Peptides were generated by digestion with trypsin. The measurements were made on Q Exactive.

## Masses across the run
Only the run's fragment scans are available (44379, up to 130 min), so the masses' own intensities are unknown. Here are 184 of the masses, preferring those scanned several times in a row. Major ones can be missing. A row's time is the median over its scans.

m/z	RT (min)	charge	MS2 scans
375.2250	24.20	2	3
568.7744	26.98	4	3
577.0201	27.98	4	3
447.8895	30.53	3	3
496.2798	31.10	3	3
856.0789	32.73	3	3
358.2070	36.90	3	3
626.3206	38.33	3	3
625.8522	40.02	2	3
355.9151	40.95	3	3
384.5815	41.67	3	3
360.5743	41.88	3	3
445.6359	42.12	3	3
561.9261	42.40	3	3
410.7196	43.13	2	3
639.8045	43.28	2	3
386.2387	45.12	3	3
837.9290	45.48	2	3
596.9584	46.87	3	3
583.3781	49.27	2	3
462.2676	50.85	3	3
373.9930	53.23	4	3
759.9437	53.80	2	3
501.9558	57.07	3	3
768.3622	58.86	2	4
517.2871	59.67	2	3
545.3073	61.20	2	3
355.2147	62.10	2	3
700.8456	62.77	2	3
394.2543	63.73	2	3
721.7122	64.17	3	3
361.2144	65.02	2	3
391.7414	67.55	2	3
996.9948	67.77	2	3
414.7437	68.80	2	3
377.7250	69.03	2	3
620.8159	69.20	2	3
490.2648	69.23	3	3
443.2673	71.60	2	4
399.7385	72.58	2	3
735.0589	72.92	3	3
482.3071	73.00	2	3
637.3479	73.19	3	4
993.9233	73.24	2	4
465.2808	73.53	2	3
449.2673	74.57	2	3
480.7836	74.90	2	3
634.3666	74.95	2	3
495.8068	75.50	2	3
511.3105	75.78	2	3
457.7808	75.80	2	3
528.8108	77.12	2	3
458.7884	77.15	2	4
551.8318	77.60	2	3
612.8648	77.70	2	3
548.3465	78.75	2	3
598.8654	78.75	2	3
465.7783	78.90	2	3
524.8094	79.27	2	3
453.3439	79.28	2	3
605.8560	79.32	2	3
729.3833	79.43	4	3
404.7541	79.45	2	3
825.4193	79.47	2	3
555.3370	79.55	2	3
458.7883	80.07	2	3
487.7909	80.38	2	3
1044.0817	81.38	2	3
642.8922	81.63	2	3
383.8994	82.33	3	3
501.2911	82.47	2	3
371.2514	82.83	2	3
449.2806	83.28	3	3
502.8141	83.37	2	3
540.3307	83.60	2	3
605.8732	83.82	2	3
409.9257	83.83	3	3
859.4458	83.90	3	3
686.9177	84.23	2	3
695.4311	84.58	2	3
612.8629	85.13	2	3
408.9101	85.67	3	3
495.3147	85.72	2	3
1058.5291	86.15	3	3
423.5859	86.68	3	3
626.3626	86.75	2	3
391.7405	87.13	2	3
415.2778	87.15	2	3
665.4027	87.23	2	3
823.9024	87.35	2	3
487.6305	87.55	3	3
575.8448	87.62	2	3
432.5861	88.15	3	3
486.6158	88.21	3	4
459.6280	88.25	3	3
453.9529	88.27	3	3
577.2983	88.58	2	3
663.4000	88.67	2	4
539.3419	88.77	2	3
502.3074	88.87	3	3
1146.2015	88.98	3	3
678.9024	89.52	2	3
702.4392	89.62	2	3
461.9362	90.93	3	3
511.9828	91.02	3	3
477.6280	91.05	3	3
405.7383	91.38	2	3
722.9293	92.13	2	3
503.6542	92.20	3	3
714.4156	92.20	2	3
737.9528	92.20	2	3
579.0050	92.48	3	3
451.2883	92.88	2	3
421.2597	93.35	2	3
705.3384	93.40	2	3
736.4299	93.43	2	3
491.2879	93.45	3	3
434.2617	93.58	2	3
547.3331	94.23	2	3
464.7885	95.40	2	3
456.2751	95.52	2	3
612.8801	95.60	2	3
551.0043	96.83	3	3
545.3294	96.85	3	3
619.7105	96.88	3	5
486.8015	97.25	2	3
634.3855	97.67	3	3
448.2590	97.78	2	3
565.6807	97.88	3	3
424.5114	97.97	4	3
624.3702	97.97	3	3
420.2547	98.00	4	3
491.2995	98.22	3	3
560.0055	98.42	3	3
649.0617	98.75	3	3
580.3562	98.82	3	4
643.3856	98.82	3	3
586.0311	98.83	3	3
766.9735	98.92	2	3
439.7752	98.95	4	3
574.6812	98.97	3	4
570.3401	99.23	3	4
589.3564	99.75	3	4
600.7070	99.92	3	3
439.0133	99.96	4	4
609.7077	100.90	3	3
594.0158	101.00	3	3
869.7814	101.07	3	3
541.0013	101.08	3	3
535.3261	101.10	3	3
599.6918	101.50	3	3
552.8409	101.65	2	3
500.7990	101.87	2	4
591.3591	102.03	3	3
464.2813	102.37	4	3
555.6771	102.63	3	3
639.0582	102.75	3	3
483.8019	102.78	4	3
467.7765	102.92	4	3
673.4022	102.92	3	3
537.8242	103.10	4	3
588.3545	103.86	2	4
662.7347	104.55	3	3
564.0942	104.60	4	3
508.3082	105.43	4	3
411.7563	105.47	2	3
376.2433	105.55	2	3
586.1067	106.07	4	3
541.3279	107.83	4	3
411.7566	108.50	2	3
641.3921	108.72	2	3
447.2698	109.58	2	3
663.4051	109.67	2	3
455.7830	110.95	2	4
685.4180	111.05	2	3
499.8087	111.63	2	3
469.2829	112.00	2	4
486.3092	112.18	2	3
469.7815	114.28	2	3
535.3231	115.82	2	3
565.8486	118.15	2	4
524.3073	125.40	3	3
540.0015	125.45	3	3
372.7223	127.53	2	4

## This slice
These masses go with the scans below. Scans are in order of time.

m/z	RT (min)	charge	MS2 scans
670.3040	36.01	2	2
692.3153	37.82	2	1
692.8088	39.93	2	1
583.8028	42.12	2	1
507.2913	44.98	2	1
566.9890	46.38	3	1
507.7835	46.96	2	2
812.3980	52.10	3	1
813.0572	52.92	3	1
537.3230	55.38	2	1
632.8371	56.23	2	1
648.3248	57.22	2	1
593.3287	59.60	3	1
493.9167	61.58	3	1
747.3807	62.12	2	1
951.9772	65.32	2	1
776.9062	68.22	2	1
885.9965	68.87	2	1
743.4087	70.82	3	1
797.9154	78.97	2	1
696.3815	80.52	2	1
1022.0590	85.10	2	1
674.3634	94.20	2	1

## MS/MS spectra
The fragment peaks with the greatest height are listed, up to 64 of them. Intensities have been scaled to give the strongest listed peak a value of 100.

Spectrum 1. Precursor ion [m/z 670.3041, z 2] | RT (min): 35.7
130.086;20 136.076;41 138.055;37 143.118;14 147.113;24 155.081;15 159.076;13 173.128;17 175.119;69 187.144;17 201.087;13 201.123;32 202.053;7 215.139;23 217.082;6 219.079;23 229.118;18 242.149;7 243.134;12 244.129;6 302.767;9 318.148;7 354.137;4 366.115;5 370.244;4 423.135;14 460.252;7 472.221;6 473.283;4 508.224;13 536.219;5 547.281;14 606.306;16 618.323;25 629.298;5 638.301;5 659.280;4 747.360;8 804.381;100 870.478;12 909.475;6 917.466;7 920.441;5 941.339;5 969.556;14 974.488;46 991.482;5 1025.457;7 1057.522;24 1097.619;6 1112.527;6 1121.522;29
Peptide call: AM(ox)M(ox)GIGEASGLDR
Reliability: near certain
Identified fragments: 804.381 [y8], 175.119 [y1], 974.488 [y10], 201.123 [int. LD-CO], 1121.522 [y11], 618.323 [y6], 1057.522 [y11-CH4SO], 219.079 [b2], 229.118 [int. LD], 155.081 [b2-CH4SO], 547.281 [y5], 423.135 [b4], 159.076 [int. AS], 201.087 [int. EA], 508.224 [a5], 747.360 [y7], 318.148 [int. M(ox)GI], 917.466 [y9], 460.252 [y4], 472.221 [b5-CH4SO], 536.219 [b5], 366.115 [b3], 638.301 [precursor-CH4SO++]

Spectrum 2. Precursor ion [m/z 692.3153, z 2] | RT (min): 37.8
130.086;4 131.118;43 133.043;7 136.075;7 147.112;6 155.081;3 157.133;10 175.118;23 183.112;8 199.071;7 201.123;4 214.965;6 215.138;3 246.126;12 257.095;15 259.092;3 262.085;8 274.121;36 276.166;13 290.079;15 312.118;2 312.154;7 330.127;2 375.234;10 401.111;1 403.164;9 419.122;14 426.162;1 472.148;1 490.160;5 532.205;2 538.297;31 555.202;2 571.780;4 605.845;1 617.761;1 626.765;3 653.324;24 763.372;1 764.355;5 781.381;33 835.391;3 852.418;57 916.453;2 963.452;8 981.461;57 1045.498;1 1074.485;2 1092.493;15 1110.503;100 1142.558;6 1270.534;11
Peptide call: LC(cam)EEAQDYVTR
Reliability: near certain
Identified fragments: 1110.503 [y9], 981.461 [y8], 852.418 [y7], 274.121 [b2], 781.381 [y6], 538.297 [y4], 653.324 [y5], 175.118 [y1], 290.079 [int. C(cam)E], 1092.493 [y9-H2O], 419.122 [int. C(cam)EE], 276.166 [y2], 246.126 [a2], 1270.534 [y10], 375.234 [y3], 403.164 [b3], 963.452 [y8-H2O], 183.112 [int. VT-H2O], 262.085 [int. C(cam)E-CO], 136.075 [immonium Y], 133.043 [immonium C(cam)], 764.355 [y6-NH3], 490.160 [int. C(cam)EEA], 201.123 [int. VT], 835.391 [y7-NH3], 259.092 [int. EE], 626.765 [y10-H2O++], 532.205 [b4], 312.118 [int. EEA-H2O], 330.127 [int. EEA], 401.111 [int. C(cam)EE-H2O], 763.372 [y6-H2O]

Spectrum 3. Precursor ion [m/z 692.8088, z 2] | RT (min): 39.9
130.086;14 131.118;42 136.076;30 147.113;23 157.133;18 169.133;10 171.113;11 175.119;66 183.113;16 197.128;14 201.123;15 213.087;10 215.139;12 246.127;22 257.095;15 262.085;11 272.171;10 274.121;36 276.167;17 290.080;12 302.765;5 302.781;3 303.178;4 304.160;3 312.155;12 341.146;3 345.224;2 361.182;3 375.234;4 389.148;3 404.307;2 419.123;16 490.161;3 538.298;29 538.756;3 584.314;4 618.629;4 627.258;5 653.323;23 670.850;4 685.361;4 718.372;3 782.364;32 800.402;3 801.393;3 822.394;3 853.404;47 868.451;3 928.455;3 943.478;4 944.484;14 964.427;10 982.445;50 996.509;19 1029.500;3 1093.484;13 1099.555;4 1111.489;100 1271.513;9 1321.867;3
Compared with scan 2, the neutral mass is about 0.99 Da heavier. Recurring here: scan 2's b2, y1, y2, y3, y4 and y5. Shifted by that mass: that scan's y6 to 782.364, y7 to 853.404, y8 to 982.445, y9 to 1111.489, y10 to 1271.513.
Peptide call: LC(cam)EEAQ(deam)DYVTR
Reliability: near certain
Identified fragments: 1111.489 [y9], 175.119 [y1], 982.445 [y8], 853.404 [y7], 274.121 [b2], 782.364 [y6], 136.076 [immonium Y], 538.298 [y4], 653.323 [y5], 246.127 [a2], 276.167 [y2], 183.113 [int. VT-H2O], 419.123 [int. C(cam)EE], 201.123 [int. VT], 1093.484 [y9-H2O], 290.080 [int. C(cam)E], 262.085 [int. C(cam)E-CO], 964.427 [y8-H2O], 1271.513 [y10], 627.258 [y10-H2O++], 375.234 [y3], 490.161 [int. C(cam)EEA]

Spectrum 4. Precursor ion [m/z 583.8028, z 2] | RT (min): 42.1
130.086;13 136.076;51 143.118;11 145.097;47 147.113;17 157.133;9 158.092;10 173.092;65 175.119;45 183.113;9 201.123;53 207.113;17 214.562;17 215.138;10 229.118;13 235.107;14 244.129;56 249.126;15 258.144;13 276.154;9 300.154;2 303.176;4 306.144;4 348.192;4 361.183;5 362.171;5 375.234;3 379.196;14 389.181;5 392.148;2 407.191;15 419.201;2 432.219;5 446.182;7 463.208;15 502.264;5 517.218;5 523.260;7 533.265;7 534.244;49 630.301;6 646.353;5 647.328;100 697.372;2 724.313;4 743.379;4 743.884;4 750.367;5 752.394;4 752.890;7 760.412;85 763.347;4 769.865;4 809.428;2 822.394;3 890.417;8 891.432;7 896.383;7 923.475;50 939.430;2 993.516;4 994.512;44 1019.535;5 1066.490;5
Peptide call: TAAYIIAC(cam)QR
Reliability: near certain
Identified fragments: 647.328 [y5], 760.412 [y6], 173.092 [b2], 244.129 [b3], 136.076 [immonium Y], 923.475 [y7], 534.244 [y4], 145.097 [a2], 175.119 [y1], 994.512 [y8], 207.113 [int. AY-CO], 463.208 [y3], 407.191 [b4], 235.107 [int. AY], 379.196 [a4], 158.092 [y1-NH3], 446.182 [y3-NH3], 630.301 [y5-NH3], 517.218 [y4-NH3], 389.181 [b4-H2O], 502.264 [b5-H2O], 303.176 [y2], 306.144 [int. AAY], 348.192 [int. AYI], 743.379 [y6-NH3]

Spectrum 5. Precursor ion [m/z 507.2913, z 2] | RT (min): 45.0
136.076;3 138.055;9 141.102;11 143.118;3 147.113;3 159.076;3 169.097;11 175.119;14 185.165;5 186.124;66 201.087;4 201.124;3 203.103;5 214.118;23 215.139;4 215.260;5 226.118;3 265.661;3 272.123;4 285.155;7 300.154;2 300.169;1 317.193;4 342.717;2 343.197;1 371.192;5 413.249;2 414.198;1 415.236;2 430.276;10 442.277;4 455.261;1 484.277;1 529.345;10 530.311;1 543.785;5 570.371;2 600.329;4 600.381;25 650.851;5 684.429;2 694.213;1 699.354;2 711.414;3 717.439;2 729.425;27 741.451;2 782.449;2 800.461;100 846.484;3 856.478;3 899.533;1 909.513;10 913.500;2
Peptide call: NVAEAVIAAR
Reliability: near certain
Identified fragments: 800.461 [y8], 186.124 [a2], 729.425 [y7], 600.381 [y6], 214.118 [b2], 175.119 [y1], 529.345 [y5], 430.276 [y4], 285.155 [b3], 371.192 [int. VAEA], 201.087 [int. AE], 272.123 [int. AEA], 317.193 [y3], 711.414 [y7-H2O], 782.449 [y8-H2O], 413.249 [y4-NH3], 300.154 [int. VAE], 414.198 [b4], 899.533 [y9], 300.169 [y3-NH3]
Likely co-fragmented peptide: TGDGPLEVVK, charge 2, m/z 507.78; its peaks: 147.113 [y1], 159.076 [b2], 684.429 [y6], 741.451 [y7], 856.478 [y8], 913.500 [y9]

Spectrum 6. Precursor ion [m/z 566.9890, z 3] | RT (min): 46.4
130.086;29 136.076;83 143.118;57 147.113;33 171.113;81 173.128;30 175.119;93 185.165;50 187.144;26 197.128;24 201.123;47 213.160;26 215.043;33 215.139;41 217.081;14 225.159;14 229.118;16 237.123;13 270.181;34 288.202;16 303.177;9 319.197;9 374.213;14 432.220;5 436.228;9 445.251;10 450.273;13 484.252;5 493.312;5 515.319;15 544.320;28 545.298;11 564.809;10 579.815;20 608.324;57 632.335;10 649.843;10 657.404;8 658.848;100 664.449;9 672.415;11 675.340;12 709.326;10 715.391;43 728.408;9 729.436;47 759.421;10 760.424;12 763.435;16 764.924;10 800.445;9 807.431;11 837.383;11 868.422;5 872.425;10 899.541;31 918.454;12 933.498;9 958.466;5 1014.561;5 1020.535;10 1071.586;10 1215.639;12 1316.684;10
Peptide call: VAVITGSGDGLGKGIAQR
Reliability: near certain
Identified fragments: 658.848 [y14++], 175.119 [y1], 171.113 [b2], 143.118 [a2], 608.324 [y13++], 185.165 [int. VI-CO], 729.436 [y7], 715.391 [y15++], 215.139 [int. IT], 270.181 [b3], 899.541 [y9], 544.320 [y5], 187.144 [int. IT-CO], 213.160 [int. VI], 197.128 [int. IT-H2O], 579.815 [y12++], 374.213 [y3], 450.273 [y9++], 1215.639 [y13], 672.415 [y6], 1071.586 [y11], 649.843 [y14-H2O++], 764.924 [y16++], 1316.684 [y14], 800.445 [y17++], 303.177 [y2], 1014.561 [y10]

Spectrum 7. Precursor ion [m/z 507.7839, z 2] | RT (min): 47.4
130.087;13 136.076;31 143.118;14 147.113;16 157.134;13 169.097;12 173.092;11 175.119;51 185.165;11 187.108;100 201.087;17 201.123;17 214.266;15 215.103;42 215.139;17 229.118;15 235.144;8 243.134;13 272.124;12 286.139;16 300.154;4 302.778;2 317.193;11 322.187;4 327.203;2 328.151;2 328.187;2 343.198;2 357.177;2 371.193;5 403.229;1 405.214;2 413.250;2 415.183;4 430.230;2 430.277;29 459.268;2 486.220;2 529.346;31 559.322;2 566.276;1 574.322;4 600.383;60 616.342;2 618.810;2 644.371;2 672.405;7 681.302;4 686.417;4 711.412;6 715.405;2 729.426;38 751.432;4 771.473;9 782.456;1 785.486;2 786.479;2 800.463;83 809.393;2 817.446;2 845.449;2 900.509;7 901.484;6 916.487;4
Against scan 5, the neutral mass is about 0.99 Da heavier. Shared peaks include that scan's y1, y3, y4, y5, y6, y7 and y8. Shifted by that mass: scan 5's b2 to 215.103, b3 to 286.139, b4 to 415.183.
Peptide call: N(deam)VAEAVIAAR
Reliability: very likely
Identified fragments: 187.108 [a2], 800.463 [y8], 600.383 [y6], 175.119 [y1], 215.103 [b2], 729.426 [y7], 529.346 [y5], 430.277 [y4], 201.087 [int. AE], 286.139 [b3], 272.124 [int. AEA], 317.193 [y3], 173.092 [int. AE-CO], 711.412 [y7-H2O], 371.193 [int. VAEA], 415.183 [b4], 300.154 [int. VAE], 486.220 [b5], 413.250 [y4-NH3], 782.456 [y8-H2O]

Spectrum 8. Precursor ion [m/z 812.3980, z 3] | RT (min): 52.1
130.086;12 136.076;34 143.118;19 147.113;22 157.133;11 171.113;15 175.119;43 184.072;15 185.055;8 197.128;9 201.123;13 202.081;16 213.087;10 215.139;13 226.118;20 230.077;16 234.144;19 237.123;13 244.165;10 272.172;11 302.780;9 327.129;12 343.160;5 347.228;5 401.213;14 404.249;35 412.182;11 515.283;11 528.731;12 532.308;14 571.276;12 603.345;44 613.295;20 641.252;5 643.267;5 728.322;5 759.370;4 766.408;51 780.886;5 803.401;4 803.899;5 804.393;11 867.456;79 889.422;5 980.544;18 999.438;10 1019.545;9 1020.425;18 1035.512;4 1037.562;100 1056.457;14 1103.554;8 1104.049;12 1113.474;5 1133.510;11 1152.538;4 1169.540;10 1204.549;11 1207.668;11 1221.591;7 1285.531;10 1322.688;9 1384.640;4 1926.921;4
Peptide call: NDPQGEKNTEDGIGLTYAQGLSK
Reliability: near certain
Identified fragments: 1037.562 [y10], 867.456 [y8], 766.408 [y7], 603.345 [y6], 404.249 [y4], 136.076 [immonium Y], 147.113 [y1], 226.118 [int. PQ], 143.118 [int. GI-CO], 234.144 [y2], 980.544 [y9], 230.077 [b2], 202.081 [a2], 171.113 [int. GI], 532.308 [y5], 215.139 [int. LT], 201.123 [int. LS], 1104.049 [y21++ 13C], 130.086 [y1-NH3], 327.129 [b3], 412.182 [int. PQGE], 515.283 [y5-NH3], 1207.668 [y12], 213.087 [int. DP], 1285.531 [b12], 1019.545 [y10-H2O], 197.128 [int. LT-H2O], 1322.688 [y13], 1103.554 [y21++], 347.228 [y3], 641.252 [b6], 1113.474 [b10], 643.267 [b12++], 343.160 [int. DGIG], 728.322 [b14++]

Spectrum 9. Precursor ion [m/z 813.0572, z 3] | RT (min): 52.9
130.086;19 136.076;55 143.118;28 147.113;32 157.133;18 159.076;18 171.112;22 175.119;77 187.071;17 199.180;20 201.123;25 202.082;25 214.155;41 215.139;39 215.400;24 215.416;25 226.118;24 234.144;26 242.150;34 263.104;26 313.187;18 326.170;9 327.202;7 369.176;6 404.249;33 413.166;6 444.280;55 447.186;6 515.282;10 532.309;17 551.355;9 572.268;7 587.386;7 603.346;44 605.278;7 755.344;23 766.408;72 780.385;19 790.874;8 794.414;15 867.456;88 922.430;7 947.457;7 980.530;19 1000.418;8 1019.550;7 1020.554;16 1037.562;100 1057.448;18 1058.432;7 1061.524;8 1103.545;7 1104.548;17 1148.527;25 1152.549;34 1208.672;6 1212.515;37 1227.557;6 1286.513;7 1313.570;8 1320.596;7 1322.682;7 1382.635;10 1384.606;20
Peptide call: NDPQGEKN(deam)TEDGIGLTYAQGLSK via the M+1 peak
Reliability: likely
Other possibilities: NDPQ(deam)GEKNTEDGIGLTYAQGLSK via the M+1 peak (long shot)
Identified fragments, assuming the first: 1037.562 [y10], 867.456 [y8], 766.408 [y7], 136.076 [immonium Y], 603.346 [y6], 215.139 [int. LT], 1152.549 [y22-H2O++], 404.249 [y4], 147.113 [y1], 143.118 [int. GI-CO], 234.144 [y2], 201.123 [int. LS], 202.082 [a2], 226.118 [int. PQ], 171.112 [int. GI], 130.086 [y1-NH3], 980.530 [y9], 159.076 [int. GE-CO], 532.309 [y5], 187.071 [int. GE], 1020.554 [y10-H2O 13C], 515.282 [y5-NH3], 1322.682 [y13], 1286.513 [b12], 1019.550 [y10-H2O]

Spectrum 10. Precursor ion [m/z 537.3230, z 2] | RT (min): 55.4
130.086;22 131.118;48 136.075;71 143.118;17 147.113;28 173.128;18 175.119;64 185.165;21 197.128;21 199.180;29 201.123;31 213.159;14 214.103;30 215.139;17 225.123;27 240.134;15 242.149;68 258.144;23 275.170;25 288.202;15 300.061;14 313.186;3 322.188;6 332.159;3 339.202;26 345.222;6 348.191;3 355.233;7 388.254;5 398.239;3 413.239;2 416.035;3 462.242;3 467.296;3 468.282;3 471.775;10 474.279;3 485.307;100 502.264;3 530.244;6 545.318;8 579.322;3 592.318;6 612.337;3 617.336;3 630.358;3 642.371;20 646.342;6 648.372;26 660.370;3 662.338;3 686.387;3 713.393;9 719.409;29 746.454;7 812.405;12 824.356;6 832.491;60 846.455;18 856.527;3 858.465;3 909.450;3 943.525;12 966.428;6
Peptide call: LQLAYPIQK
Reliability: near certain
Identified fragments: 485.307 [y4], 136.075 [immonium Y], 242.149 [b2], 832.491 [y7], 719.409 [y6], 147.113 [y1], 225.123 [b2-NH3], 648.372 [y5], 339.202 [int. PIQ], 275.170 [y2], 258.144 [y2-NH3], 130.086 [y1-NH3], 943.525 [y8-NH3], 355.233 [b3], 388.254 [y3], 313.186 [int. QLA], 468.282 [y4-NH3], 348.191 [int. LAY], 502.264 [int. YPIQ], 332.159 [int. AYP], 686.387 [b6], 467.296 [y4-H2O]

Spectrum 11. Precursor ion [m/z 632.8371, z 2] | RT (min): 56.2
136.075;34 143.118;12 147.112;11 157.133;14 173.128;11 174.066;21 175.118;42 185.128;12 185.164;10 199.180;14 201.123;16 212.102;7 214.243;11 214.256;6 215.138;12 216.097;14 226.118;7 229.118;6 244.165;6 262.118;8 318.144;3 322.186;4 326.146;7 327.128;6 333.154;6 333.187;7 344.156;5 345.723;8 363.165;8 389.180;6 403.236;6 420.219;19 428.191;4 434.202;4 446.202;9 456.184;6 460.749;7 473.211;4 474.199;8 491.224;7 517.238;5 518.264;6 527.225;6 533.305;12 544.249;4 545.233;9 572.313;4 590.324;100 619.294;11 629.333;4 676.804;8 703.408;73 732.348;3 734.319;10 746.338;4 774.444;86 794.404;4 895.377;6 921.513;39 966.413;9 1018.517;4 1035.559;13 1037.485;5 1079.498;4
Peptide call: GATNFAIGLSASR
Reliability: near certain
Identified fragments: 590.324 [y6], 774.444 [y8], 703.408 [y7], 175.118 [y1], 921.513 [y9], 420.219 [y4], 201.123 [int. LS], 157.133 [int. AI-CO], 216.097 [int. TN], 1035.559 [y10], 185.128 [int. AI], 533.305 [y5], 173.128 [int. LS-CO], 545.233 [b6-NH3], 262.118 [int. NF], 363.165 [int. TNF], 474.199 [b5-NH3], 491.224 [b5], 326.146 [b4-H2O], 212.102 [b3-H2O], 333.187 [y3], 333.154 [int. NFA], 327.128 [b4-NH3], 344.156 [b4], 572.313 [y6-H2O], 544.249 [b6-H2O], 473.211 [b5-H2O], 434.202 [int. ATNF]

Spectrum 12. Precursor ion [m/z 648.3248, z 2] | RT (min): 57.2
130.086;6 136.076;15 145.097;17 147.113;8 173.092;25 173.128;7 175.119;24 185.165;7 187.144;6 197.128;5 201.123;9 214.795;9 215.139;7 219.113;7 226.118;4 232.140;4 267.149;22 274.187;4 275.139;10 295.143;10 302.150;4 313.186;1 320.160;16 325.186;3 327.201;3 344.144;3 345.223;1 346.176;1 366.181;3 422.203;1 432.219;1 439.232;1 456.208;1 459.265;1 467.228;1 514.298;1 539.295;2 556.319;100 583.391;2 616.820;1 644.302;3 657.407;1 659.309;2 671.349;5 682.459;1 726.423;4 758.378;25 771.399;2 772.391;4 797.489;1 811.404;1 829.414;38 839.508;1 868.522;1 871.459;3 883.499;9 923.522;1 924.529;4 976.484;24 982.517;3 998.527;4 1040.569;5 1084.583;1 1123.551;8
Peptide call: TAFFASDPNLGR
Reliability: near certain
Identified fragments: 556.319 [y5], 829.414 [y8], 758.378 [y7], 173.092 [b2], 976.484 [y9], 175.119 [y1], 267.149 [int. FF-CO], 145.097 [a2], 320.160 [b3], 295.143 [int. FF], 1123.551 [y10], 219.113 [int. AF], 671.349 [y6], 232.140 [y2], 302.150 [b3-H2O], 366.181 [int. AFF], 325.186 [int. PNL], 539.295 [y5-NH3], 439.232 [a4], 345.223 [y3], 811.404 [y8-H2O], 459.265 [y4], 467.228 [b4]

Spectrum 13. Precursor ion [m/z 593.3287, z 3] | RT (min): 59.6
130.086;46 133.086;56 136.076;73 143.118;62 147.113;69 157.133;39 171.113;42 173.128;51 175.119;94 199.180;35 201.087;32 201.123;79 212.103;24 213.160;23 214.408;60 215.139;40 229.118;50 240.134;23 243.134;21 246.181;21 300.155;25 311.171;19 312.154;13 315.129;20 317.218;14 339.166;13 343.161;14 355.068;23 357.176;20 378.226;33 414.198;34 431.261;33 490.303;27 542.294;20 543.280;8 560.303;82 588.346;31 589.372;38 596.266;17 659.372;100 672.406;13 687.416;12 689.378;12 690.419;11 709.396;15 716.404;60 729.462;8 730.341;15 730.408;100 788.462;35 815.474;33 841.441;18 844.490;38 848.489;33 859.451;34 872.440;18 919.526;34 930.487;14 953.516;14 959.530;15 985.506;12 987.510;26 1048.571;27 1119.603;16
Peptide call: KTIFVTTGAEAVENAVK
Reliability: near certain
Identified fragments: 730.408 [y7], 659.372 [y6], 560.303 [y5], 147.113 [y1], 130.086 [y1-NH3], 589.372 [b5], 919.526 [b9], 859.451 [y8], 414.198 [int. AVEN], 848.489 [b8], 431.261 [y4], 490.303 [b4], 1048.571 [b10], 987.510 [y10], 300.155 [int. EAV], 246.181 [y2], 542.294 [y5-H2O], 315.129 [int. ENA], 841.441 [y8-H2O], 1119.603 [b11], 317.218 [y3], 930.487 [y9], 343.161 [int. VEN], 672.406 [b6-H2O], 690.419 [b6], 543.280 [y5-NH3]

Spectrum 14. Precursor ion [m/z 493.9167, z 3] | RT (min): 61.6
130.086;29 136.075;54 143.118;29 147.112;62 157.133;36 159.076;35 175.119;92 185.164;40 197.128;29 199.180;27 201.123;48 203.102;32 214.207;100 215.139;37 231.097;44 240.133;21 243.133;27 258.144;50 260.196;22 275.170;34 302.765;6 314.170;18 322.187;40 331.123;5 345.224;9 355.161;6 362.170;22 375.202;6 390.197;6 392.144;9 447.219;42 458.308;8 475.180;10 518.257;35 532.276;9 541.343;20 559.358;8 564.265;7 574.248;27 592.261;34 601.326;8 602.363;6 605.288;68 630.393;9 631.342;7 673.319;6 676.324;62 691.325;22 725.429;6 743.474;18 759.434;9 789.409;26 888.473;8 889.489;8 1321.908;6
Peptide call: TEFDVVLASAGDQK
Reliability: near certain
Identified fragments: 605.288 [y6], 147.112 [y1], 676.324 [y7], 258.144 [y2-NH3], 231.097 [b2], 447.219 [y4], 159.076 [int. AS], 518.257 [y5], 592.261 [b5], 275.170 [y2], 203.102 [a2], 130.086 [y1-NH3], 574.248 [b5-H2O], 789.409 [y8], 691.325 [b6], 362.170 [int. FDV], 314.170 [int. DVV], 475.180 [b4-H2O], 392.144 [int. EFD], 888.473 [y9], 564.265 [a5], 673.319 [b6-H2O], 390.197 [y3], 331.123 [int. SAGD]

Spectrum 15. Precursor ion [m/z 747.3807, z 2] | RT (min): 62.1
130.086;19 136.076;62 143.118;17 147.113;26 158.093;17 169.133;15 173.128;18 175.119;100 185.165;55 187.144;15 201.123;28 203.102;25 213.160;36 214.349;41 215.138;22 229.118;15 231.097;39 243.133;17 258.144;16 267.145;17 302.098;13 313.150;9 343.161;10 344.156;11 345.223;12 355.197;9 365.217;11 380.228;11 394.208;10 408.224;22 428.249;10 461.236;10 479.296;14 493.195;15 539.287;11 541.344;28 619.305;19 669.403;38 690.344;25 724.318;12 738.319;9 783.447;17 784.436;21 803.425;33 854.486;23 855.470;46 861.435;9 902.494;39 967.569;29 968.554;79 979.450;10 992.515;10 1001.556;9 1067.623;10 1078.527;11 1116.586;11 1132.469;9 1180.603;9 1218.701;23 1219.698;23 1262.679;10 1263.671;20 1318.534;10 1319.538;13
Peptide call: no peptide assigned

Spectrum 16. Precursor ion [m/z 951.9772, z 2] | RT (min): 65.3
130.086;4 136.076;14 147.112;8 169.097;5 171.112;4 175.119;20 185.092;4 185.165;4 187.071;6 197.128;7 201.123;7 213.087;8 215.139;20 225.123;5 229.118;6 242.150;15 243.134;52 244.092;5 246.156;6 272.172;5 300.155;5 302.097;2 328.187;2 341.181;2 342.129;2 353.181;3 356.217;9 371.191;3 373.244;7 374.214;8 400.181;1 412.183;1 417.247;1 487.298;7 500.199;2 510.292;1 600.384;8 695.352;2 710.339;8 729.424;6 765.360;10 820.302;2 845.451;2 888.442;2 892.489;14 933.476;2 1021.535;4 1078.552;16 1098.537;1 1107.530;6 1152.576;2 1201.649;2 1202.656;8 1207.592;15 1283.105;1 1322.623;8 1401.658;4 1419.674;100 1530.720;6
Peptide call: LELQPDEGEYEIIQAR
Reliability: near certain
Identified fragments: 1419.674 [y12], 243.134 [b2], 215.139 [a2], 175.119 [y1], 1078.552 [y9], 1207.592 [y10], 242.150 [int. LQ], 136.076 [immonium Y], 892.489 [y7], 765.360 [y13-H2O++], 356.217 [b3], 374.214 [y3], 710.339 [y12++], 1322.623 [y11], 600.384 [y5], 213.087 [int. PD], 487.298 [y4], 187.071 [int. EG], 729.424 [y6], 246.156 [y2], 225.123 [b2-H2O], 185.092 [int. PD-CO], 1021.535 [y8], 1401.658 [y12-H2O], 371.191 [int. ELQ], 353.181 [int. ELQ-H2O], 342.129 [int. PDE], 302.097 [int. DEG]

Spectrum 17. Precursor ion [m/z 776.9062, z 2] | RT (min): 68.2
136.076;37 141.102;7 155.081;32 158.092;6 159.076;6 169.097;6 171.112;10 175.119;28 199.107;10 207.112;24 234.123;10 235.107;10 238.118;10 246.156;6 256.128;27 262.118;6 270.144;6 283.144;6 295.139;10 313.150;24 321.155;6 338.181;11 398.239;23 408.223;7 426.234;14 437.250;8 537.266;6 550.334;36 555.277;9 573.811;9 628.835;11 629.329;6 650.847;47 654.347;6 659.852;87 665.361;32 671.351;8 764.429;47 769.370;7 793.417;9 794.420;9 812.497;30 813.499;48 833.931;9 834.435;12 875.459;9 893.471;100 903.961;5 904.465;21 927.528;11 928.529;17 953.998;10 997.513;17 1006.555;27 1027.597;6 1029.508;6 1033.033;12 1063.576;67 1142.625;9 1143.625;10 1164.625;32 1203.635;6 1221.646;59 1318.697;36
Peptide call: YAPGTGIEVDLVYR
Reliability: near certain
Identified fragments: 893.471 [y7], 659.852 [y12++], 1063.576 [y9], 1221.646 [y11], 650.847 [y12-H2O++], 764.429 [y6], 136.076 [immonium Y], 1318.697 [y12], 550.334 [y4], 155.081 [int. PG], 1164.625 [y10], 665.361 [y5], 175.119 [y1], 256.128 [int. PGT], 1006.555 [y8], 207.112 [a2], 313.150 [int. PGTG], 426.234 [int. PGTGI], 338.181 [y2], 238.118 [int. PGT-H2O], 171.112 [int. GI], 235.107 [b2], 875.459 [y7-H2O], 573.811 [y10-H2O++], 555.277 [int. PGTGIE], 437.250 [y3], 141.102 [int. AP-CO], 159.076 [int. GT], 321.155 [y2-NH3], 1203.635 [y11-H2O], 169.097 [int. AP], 158.092 [y1-NH3]

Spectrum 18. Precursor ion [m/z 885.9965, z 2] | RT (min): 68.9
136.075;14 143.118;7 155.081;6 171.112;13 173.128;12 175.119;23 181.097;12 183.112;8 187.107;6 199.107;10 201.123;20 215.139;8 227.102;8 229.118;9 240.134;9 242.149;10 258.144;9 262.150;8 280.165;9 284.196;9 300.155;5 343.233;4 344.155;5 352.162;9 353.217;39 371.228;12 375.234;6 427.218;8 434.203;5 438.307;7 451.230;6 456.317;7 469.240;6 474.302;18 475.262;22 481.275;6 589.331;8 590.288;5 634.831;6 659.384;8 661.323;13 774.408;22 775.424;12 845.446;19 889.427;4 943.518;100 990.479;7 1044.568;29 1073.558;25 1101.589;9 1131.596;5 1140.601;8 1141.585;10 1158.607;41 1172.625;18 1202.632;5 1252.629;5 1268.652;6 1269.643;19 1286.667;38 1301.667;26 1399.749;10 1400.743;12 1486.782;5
Peptide call: LGLSIQNTPASVDVISR via the M+1 peak
Reliability: near certain
Identified fragments: 943.518 [y9], 1158.607 [y11], 353.217 [b4-H2O], 1286.667 [y12], 1044.568 [y10], 175.119 [y1], 201.123 [int. LS], 1269.643 [y12-NH3], 474.302 [y4], 171.112 [b2], 181.097 [int. TP-H2O], 173.128 [int. LS-CO], 371.228 [b4], 1400.743 [y13 13C], 775.424 [y7], 242.149 [int. IQ], 1141.585 [y11-NH3], 1399.749 [y13], 199.107 [int. TP], 258.144 [int. GLS], 240.134 [int. GLS-H2O], 284.196 [b3], 262.150 [y2], 589.331 [y5], 1140.601 [y11-H2O], 183.112 [int. LS-H2O], 143.118 [a2], 1268.652 [y12-H2O], 634.831 [y12-H2O++], 187.107 [int. SV], 375.234 [y3], 344.155 [int. QNT], 1486.782 [y14], 343.233 [a4]

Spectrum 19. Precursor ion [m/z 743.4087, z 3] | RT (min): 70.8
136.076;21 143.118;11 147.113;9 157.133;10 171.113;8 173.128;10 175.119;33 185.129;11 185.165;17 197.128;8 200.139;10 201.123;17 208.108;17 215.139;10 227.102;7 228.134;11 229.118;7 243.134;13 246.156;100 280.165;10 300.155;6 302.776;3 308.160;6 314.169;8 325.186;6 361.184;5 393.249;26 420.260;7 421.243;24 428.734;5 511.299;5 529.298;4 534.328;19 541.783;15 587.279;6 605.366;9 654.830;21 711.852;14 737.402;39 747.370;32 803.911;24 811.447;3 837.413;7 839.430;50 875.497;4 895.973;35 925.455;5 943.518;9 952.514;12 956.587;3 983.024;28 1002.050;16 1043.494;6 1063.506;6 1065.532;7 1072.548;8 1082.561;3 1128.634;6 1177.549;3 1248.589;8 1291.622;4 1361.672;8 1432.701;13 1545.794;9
Peptide call: QPVILALANPEPEIRPEDAR
Reliability: near certain
Identified fragments: 246.156 [y2], 839.430 [y15++], 737.402 [precursor-H2O+++], 895.973 [y16++], 175.119 [y1], 747.370 [y13++], 983.024 [b18-H2O++], 421.243 [b4-NH3], 803.911 [y14++], 654.830 [y11++], 534.328 [b5-NH3], 208.108 [b2-H2O], 1002.050 [y18++], 541.783 [y9++], 711.852 [y12++], 243.134 [int. EI], 952.514 [y17++], 185.129 [int. LA], 215.139 [int. EI-CO], 157.133 [int. LA-CO], 605.366 [b6-NH3], 943.518 [y17-H2O++], 197.128 [int. PV], 1065.532 [y9-NH3], 227.102 [int. PE], 420.260 [b4-H2O], 325.186 [b3], 1128.634 [b11-H2O], 587.279 [y5], 308.160 [b3-NH3], 361.184 [y3], 428.734 [y7++], 1291.622 [y11-NH3], 1082.561 [y9]

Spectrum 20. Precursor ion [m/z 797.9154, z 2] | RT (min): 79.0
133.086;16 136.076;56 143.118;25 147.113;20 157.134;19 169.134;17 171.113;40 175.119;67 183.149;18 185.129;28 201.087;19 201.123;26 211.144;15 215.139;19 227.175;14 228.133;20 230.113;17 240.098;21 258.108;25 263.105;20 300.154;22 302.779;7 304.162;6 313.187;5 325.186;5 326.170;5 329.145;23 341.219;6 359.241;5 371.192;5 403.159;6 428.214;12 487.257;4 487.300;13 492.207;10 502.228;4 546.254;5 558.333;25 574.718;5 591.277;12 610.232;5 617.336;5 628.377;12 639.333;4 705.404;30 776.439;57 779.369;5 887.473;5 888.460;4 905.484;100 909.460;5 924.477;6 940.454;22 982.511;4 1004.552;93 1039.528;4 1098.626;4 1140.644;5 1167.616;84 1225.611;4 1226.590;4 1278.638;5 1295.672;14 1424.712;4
Peptide call: VAEQYVEAFAQLAR
Reliability: near certain
Identified fragments: 905.484 [y8], 1004.552 [y9], 1167.616 [y10], 175.119 [y1], 776.439 [y7], 136.076 [immonium Y], 171.113 [b2], 705.404 [y6], 185.129 [int. LA], 258.108 [int. EQ], 558.333 [y5], 143.118 [a2], 329.145 [int. AEQ], 300.154 [b3], 240.098 [int. EQ-H2O], 201.087 [int. AE], 157.134 [int. LA-CO], 230.113 [int. EQ-CO], 1295.672 [y11], 487.300 [y4], 591.277 [b5], 428.214 [b4], 492.207 [int. AEQY], 887.473 [y8-H2O], 359.241 [y3], 1278.638 [y11-NH3], 313.187 [int. AQL], 639.333 [y11-H2O++], 1424.712 [y12], 888.460 [y8-NH3]

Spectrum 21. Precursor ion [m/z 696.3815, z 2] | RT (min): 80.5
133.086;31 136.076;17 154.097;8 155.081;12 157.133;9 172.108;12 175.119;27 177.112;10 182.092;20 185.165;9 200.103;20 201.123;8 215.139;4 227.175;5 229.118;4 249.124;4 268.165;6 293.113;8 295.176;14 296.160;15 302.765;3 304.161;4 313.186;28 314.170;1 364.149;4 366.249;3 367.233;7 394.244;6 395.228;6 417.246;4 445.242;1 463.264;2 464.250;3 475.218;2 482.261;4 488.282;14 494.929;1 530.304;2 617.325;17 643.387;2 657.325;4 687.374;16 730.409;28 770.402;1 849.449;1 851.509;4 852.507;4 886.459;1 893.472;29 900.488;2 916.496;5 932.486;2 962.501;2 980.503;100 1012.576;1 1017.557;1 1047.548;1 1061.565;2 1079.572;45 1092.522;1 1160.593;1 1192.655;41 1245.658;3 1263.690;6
Peptide call: QALVSYLEAIER
Reliability: near certain
Identified fragments: 980.503 [y8], 1079.572 [y9], 1192.655 [y10], 893.472 [y7], 313.186 [b3], 730.409 [y6], 175.119 [y1], 182.092 [b2-H2O], 200.103 [b2], 617.325 [y5], 136.076 [immonium Y], 687.374 [precursor-H2O++], 296.160 [b3-NH3], 488.282 [y4], 295.176 [b3-H2O], 172.108 [a2], 1263.690 [y11], 394.244 [b4-H2O], 395.228 [b4-NH3], 304.161 [y2], 417.246 [y3], 482.261 [b5-NH3], 962.501 [y8-H2O], 1061.565 [y9-H2O], 314.170 [int. LEA], 886.459 [b8-H2O]

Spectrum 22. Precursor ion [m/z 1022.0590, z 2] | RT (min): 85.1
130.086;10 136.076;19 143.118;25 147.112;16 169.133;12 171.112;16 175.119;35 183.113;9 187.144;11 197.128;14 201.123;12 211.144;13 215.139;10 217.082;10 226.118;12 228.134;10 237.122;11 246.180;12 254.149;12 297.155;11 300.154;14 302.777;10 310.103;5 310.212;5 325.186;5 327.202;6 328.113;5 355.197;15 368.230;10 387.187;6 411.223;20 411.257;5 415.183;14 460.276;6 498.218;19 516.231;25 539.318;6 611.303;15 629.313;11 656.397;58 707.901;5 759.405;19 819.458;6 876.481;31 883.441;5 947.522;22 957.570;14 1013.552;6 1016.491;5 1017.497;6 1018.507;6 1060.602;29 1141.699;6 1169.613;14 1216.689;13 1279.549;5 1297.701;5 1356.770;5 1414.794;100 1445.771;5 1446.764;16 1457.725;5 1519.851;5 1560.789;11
Peptide call: GIEDTLPTGVLAGYPVVDVK
Reliability: near certain
Identified fragments: 1414.794 [y14], 656.397 [y6], 876.481 [y8], 1060.602 [y10], 143.118 [a2], 516.231 [b5], 947.522 [y9], 411.223 [int. PVVD], 136.076 [immonium Y], 498.218 [b5-H2O], 147.112 [y1], 171.112 [b2], 611.303 [b6-H2O], 355.197 [int. PTGV], 197.128 [int. PV], 300.154 [b3], 415.183 [b4], 211.144 [int. LP], 1216.689 [y12], 246.180 [y2], 169.133 [int. PV-CO], 187.144 [int. TL-CO], 629.313 [b6], 215.139 [int. TL], 130.086 [y1-NH3], 217.082 [int. DT], 539.318 [int. PTGVLA], 460.276 [y4], 819.458 [y7], 387.187 [a4], 707.901 [y14++]

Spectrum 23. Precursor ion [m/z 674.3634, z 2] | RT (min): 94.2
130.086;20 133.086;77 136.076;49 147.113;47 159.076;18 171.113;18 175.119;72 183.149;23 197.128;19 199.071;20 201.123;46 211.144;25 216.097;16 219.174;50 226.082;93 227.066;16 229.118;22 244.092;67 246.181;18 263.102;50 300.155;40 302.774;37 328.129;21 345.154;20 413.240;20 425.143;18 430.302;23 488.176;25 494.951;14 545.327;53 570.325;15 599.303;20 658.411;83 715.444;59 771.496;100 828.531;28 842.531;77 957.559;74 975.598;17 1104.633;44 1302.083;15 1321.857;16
Peptide call: ENFDALLDAIVK
Reliability: near certain
Identified fragments: 771.496 [y7], 226.082 [b2-H2O], 658.411 [y6], 842.531 [y8], 957.559 [y9], 244.092 [b2], 545.327 [y5], 263.102 [int. FD], 147.113 [y1], 201.123 [int. LD-CO], 1104.633 [y10], 300.155 [int. DAL], 488.176 [b4-H2O], 430.302 [y4], 229.118 [int. LD], 413.240 [int. DALL], 130.086 [y1-NH3], 246.181 [y2], 216.097 [a2], 227.066 [b2-NH3]

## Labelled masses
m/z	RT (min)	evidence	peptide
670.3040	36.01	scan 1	AM(ox)M(ox)GIGEASGLDR
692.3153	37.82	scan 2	LC(cam)EEAQDYVTR
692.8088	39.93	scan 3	LC(cam)EEAQ(deam)DYVTR
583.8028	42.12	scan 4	TAAYIIAC(cam)QR
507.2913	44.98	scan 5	NVAEAVIAAR
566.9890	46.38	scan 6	VAVITGSGDGLGKGIAQR
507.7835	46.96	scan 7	N(deam)VAEAVIAAR
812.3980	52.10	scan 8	NDPQGEKNTEDGIGLTYAQGLSK
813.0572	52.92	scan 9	NDPQGEKN(deam)TEDGIGLTYAQGLSK via the M+1 peak (uncertain)
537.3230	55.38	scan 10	LQLAYPIQK
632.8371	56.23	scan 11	GATNFAIGLSASR
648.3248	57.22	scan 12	TAFFASDPNLGR
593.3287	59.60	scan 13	KTIFVTTGAEAVENAVK
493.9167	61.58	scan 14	TEFDVVLASAGDQK
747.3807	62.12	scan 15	not assigned
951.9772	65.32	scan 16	LELQPDEGEYEIIQAR
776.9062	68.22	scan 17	YAPGTGIEVDLVYR
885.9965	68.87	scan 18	LGLSIQNTPASVDVISR via the M+1 peak
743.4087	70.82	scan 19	QPVILALANPEPEIRPEDAR
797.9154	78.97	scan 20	VAEQYVEAFAQLAR
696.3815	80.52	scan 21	QALVSYLEAIER
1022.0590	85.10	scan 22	GIEDTLPTGVLAGYPVVDVK
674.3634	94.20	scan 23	ENFDALLDAIVK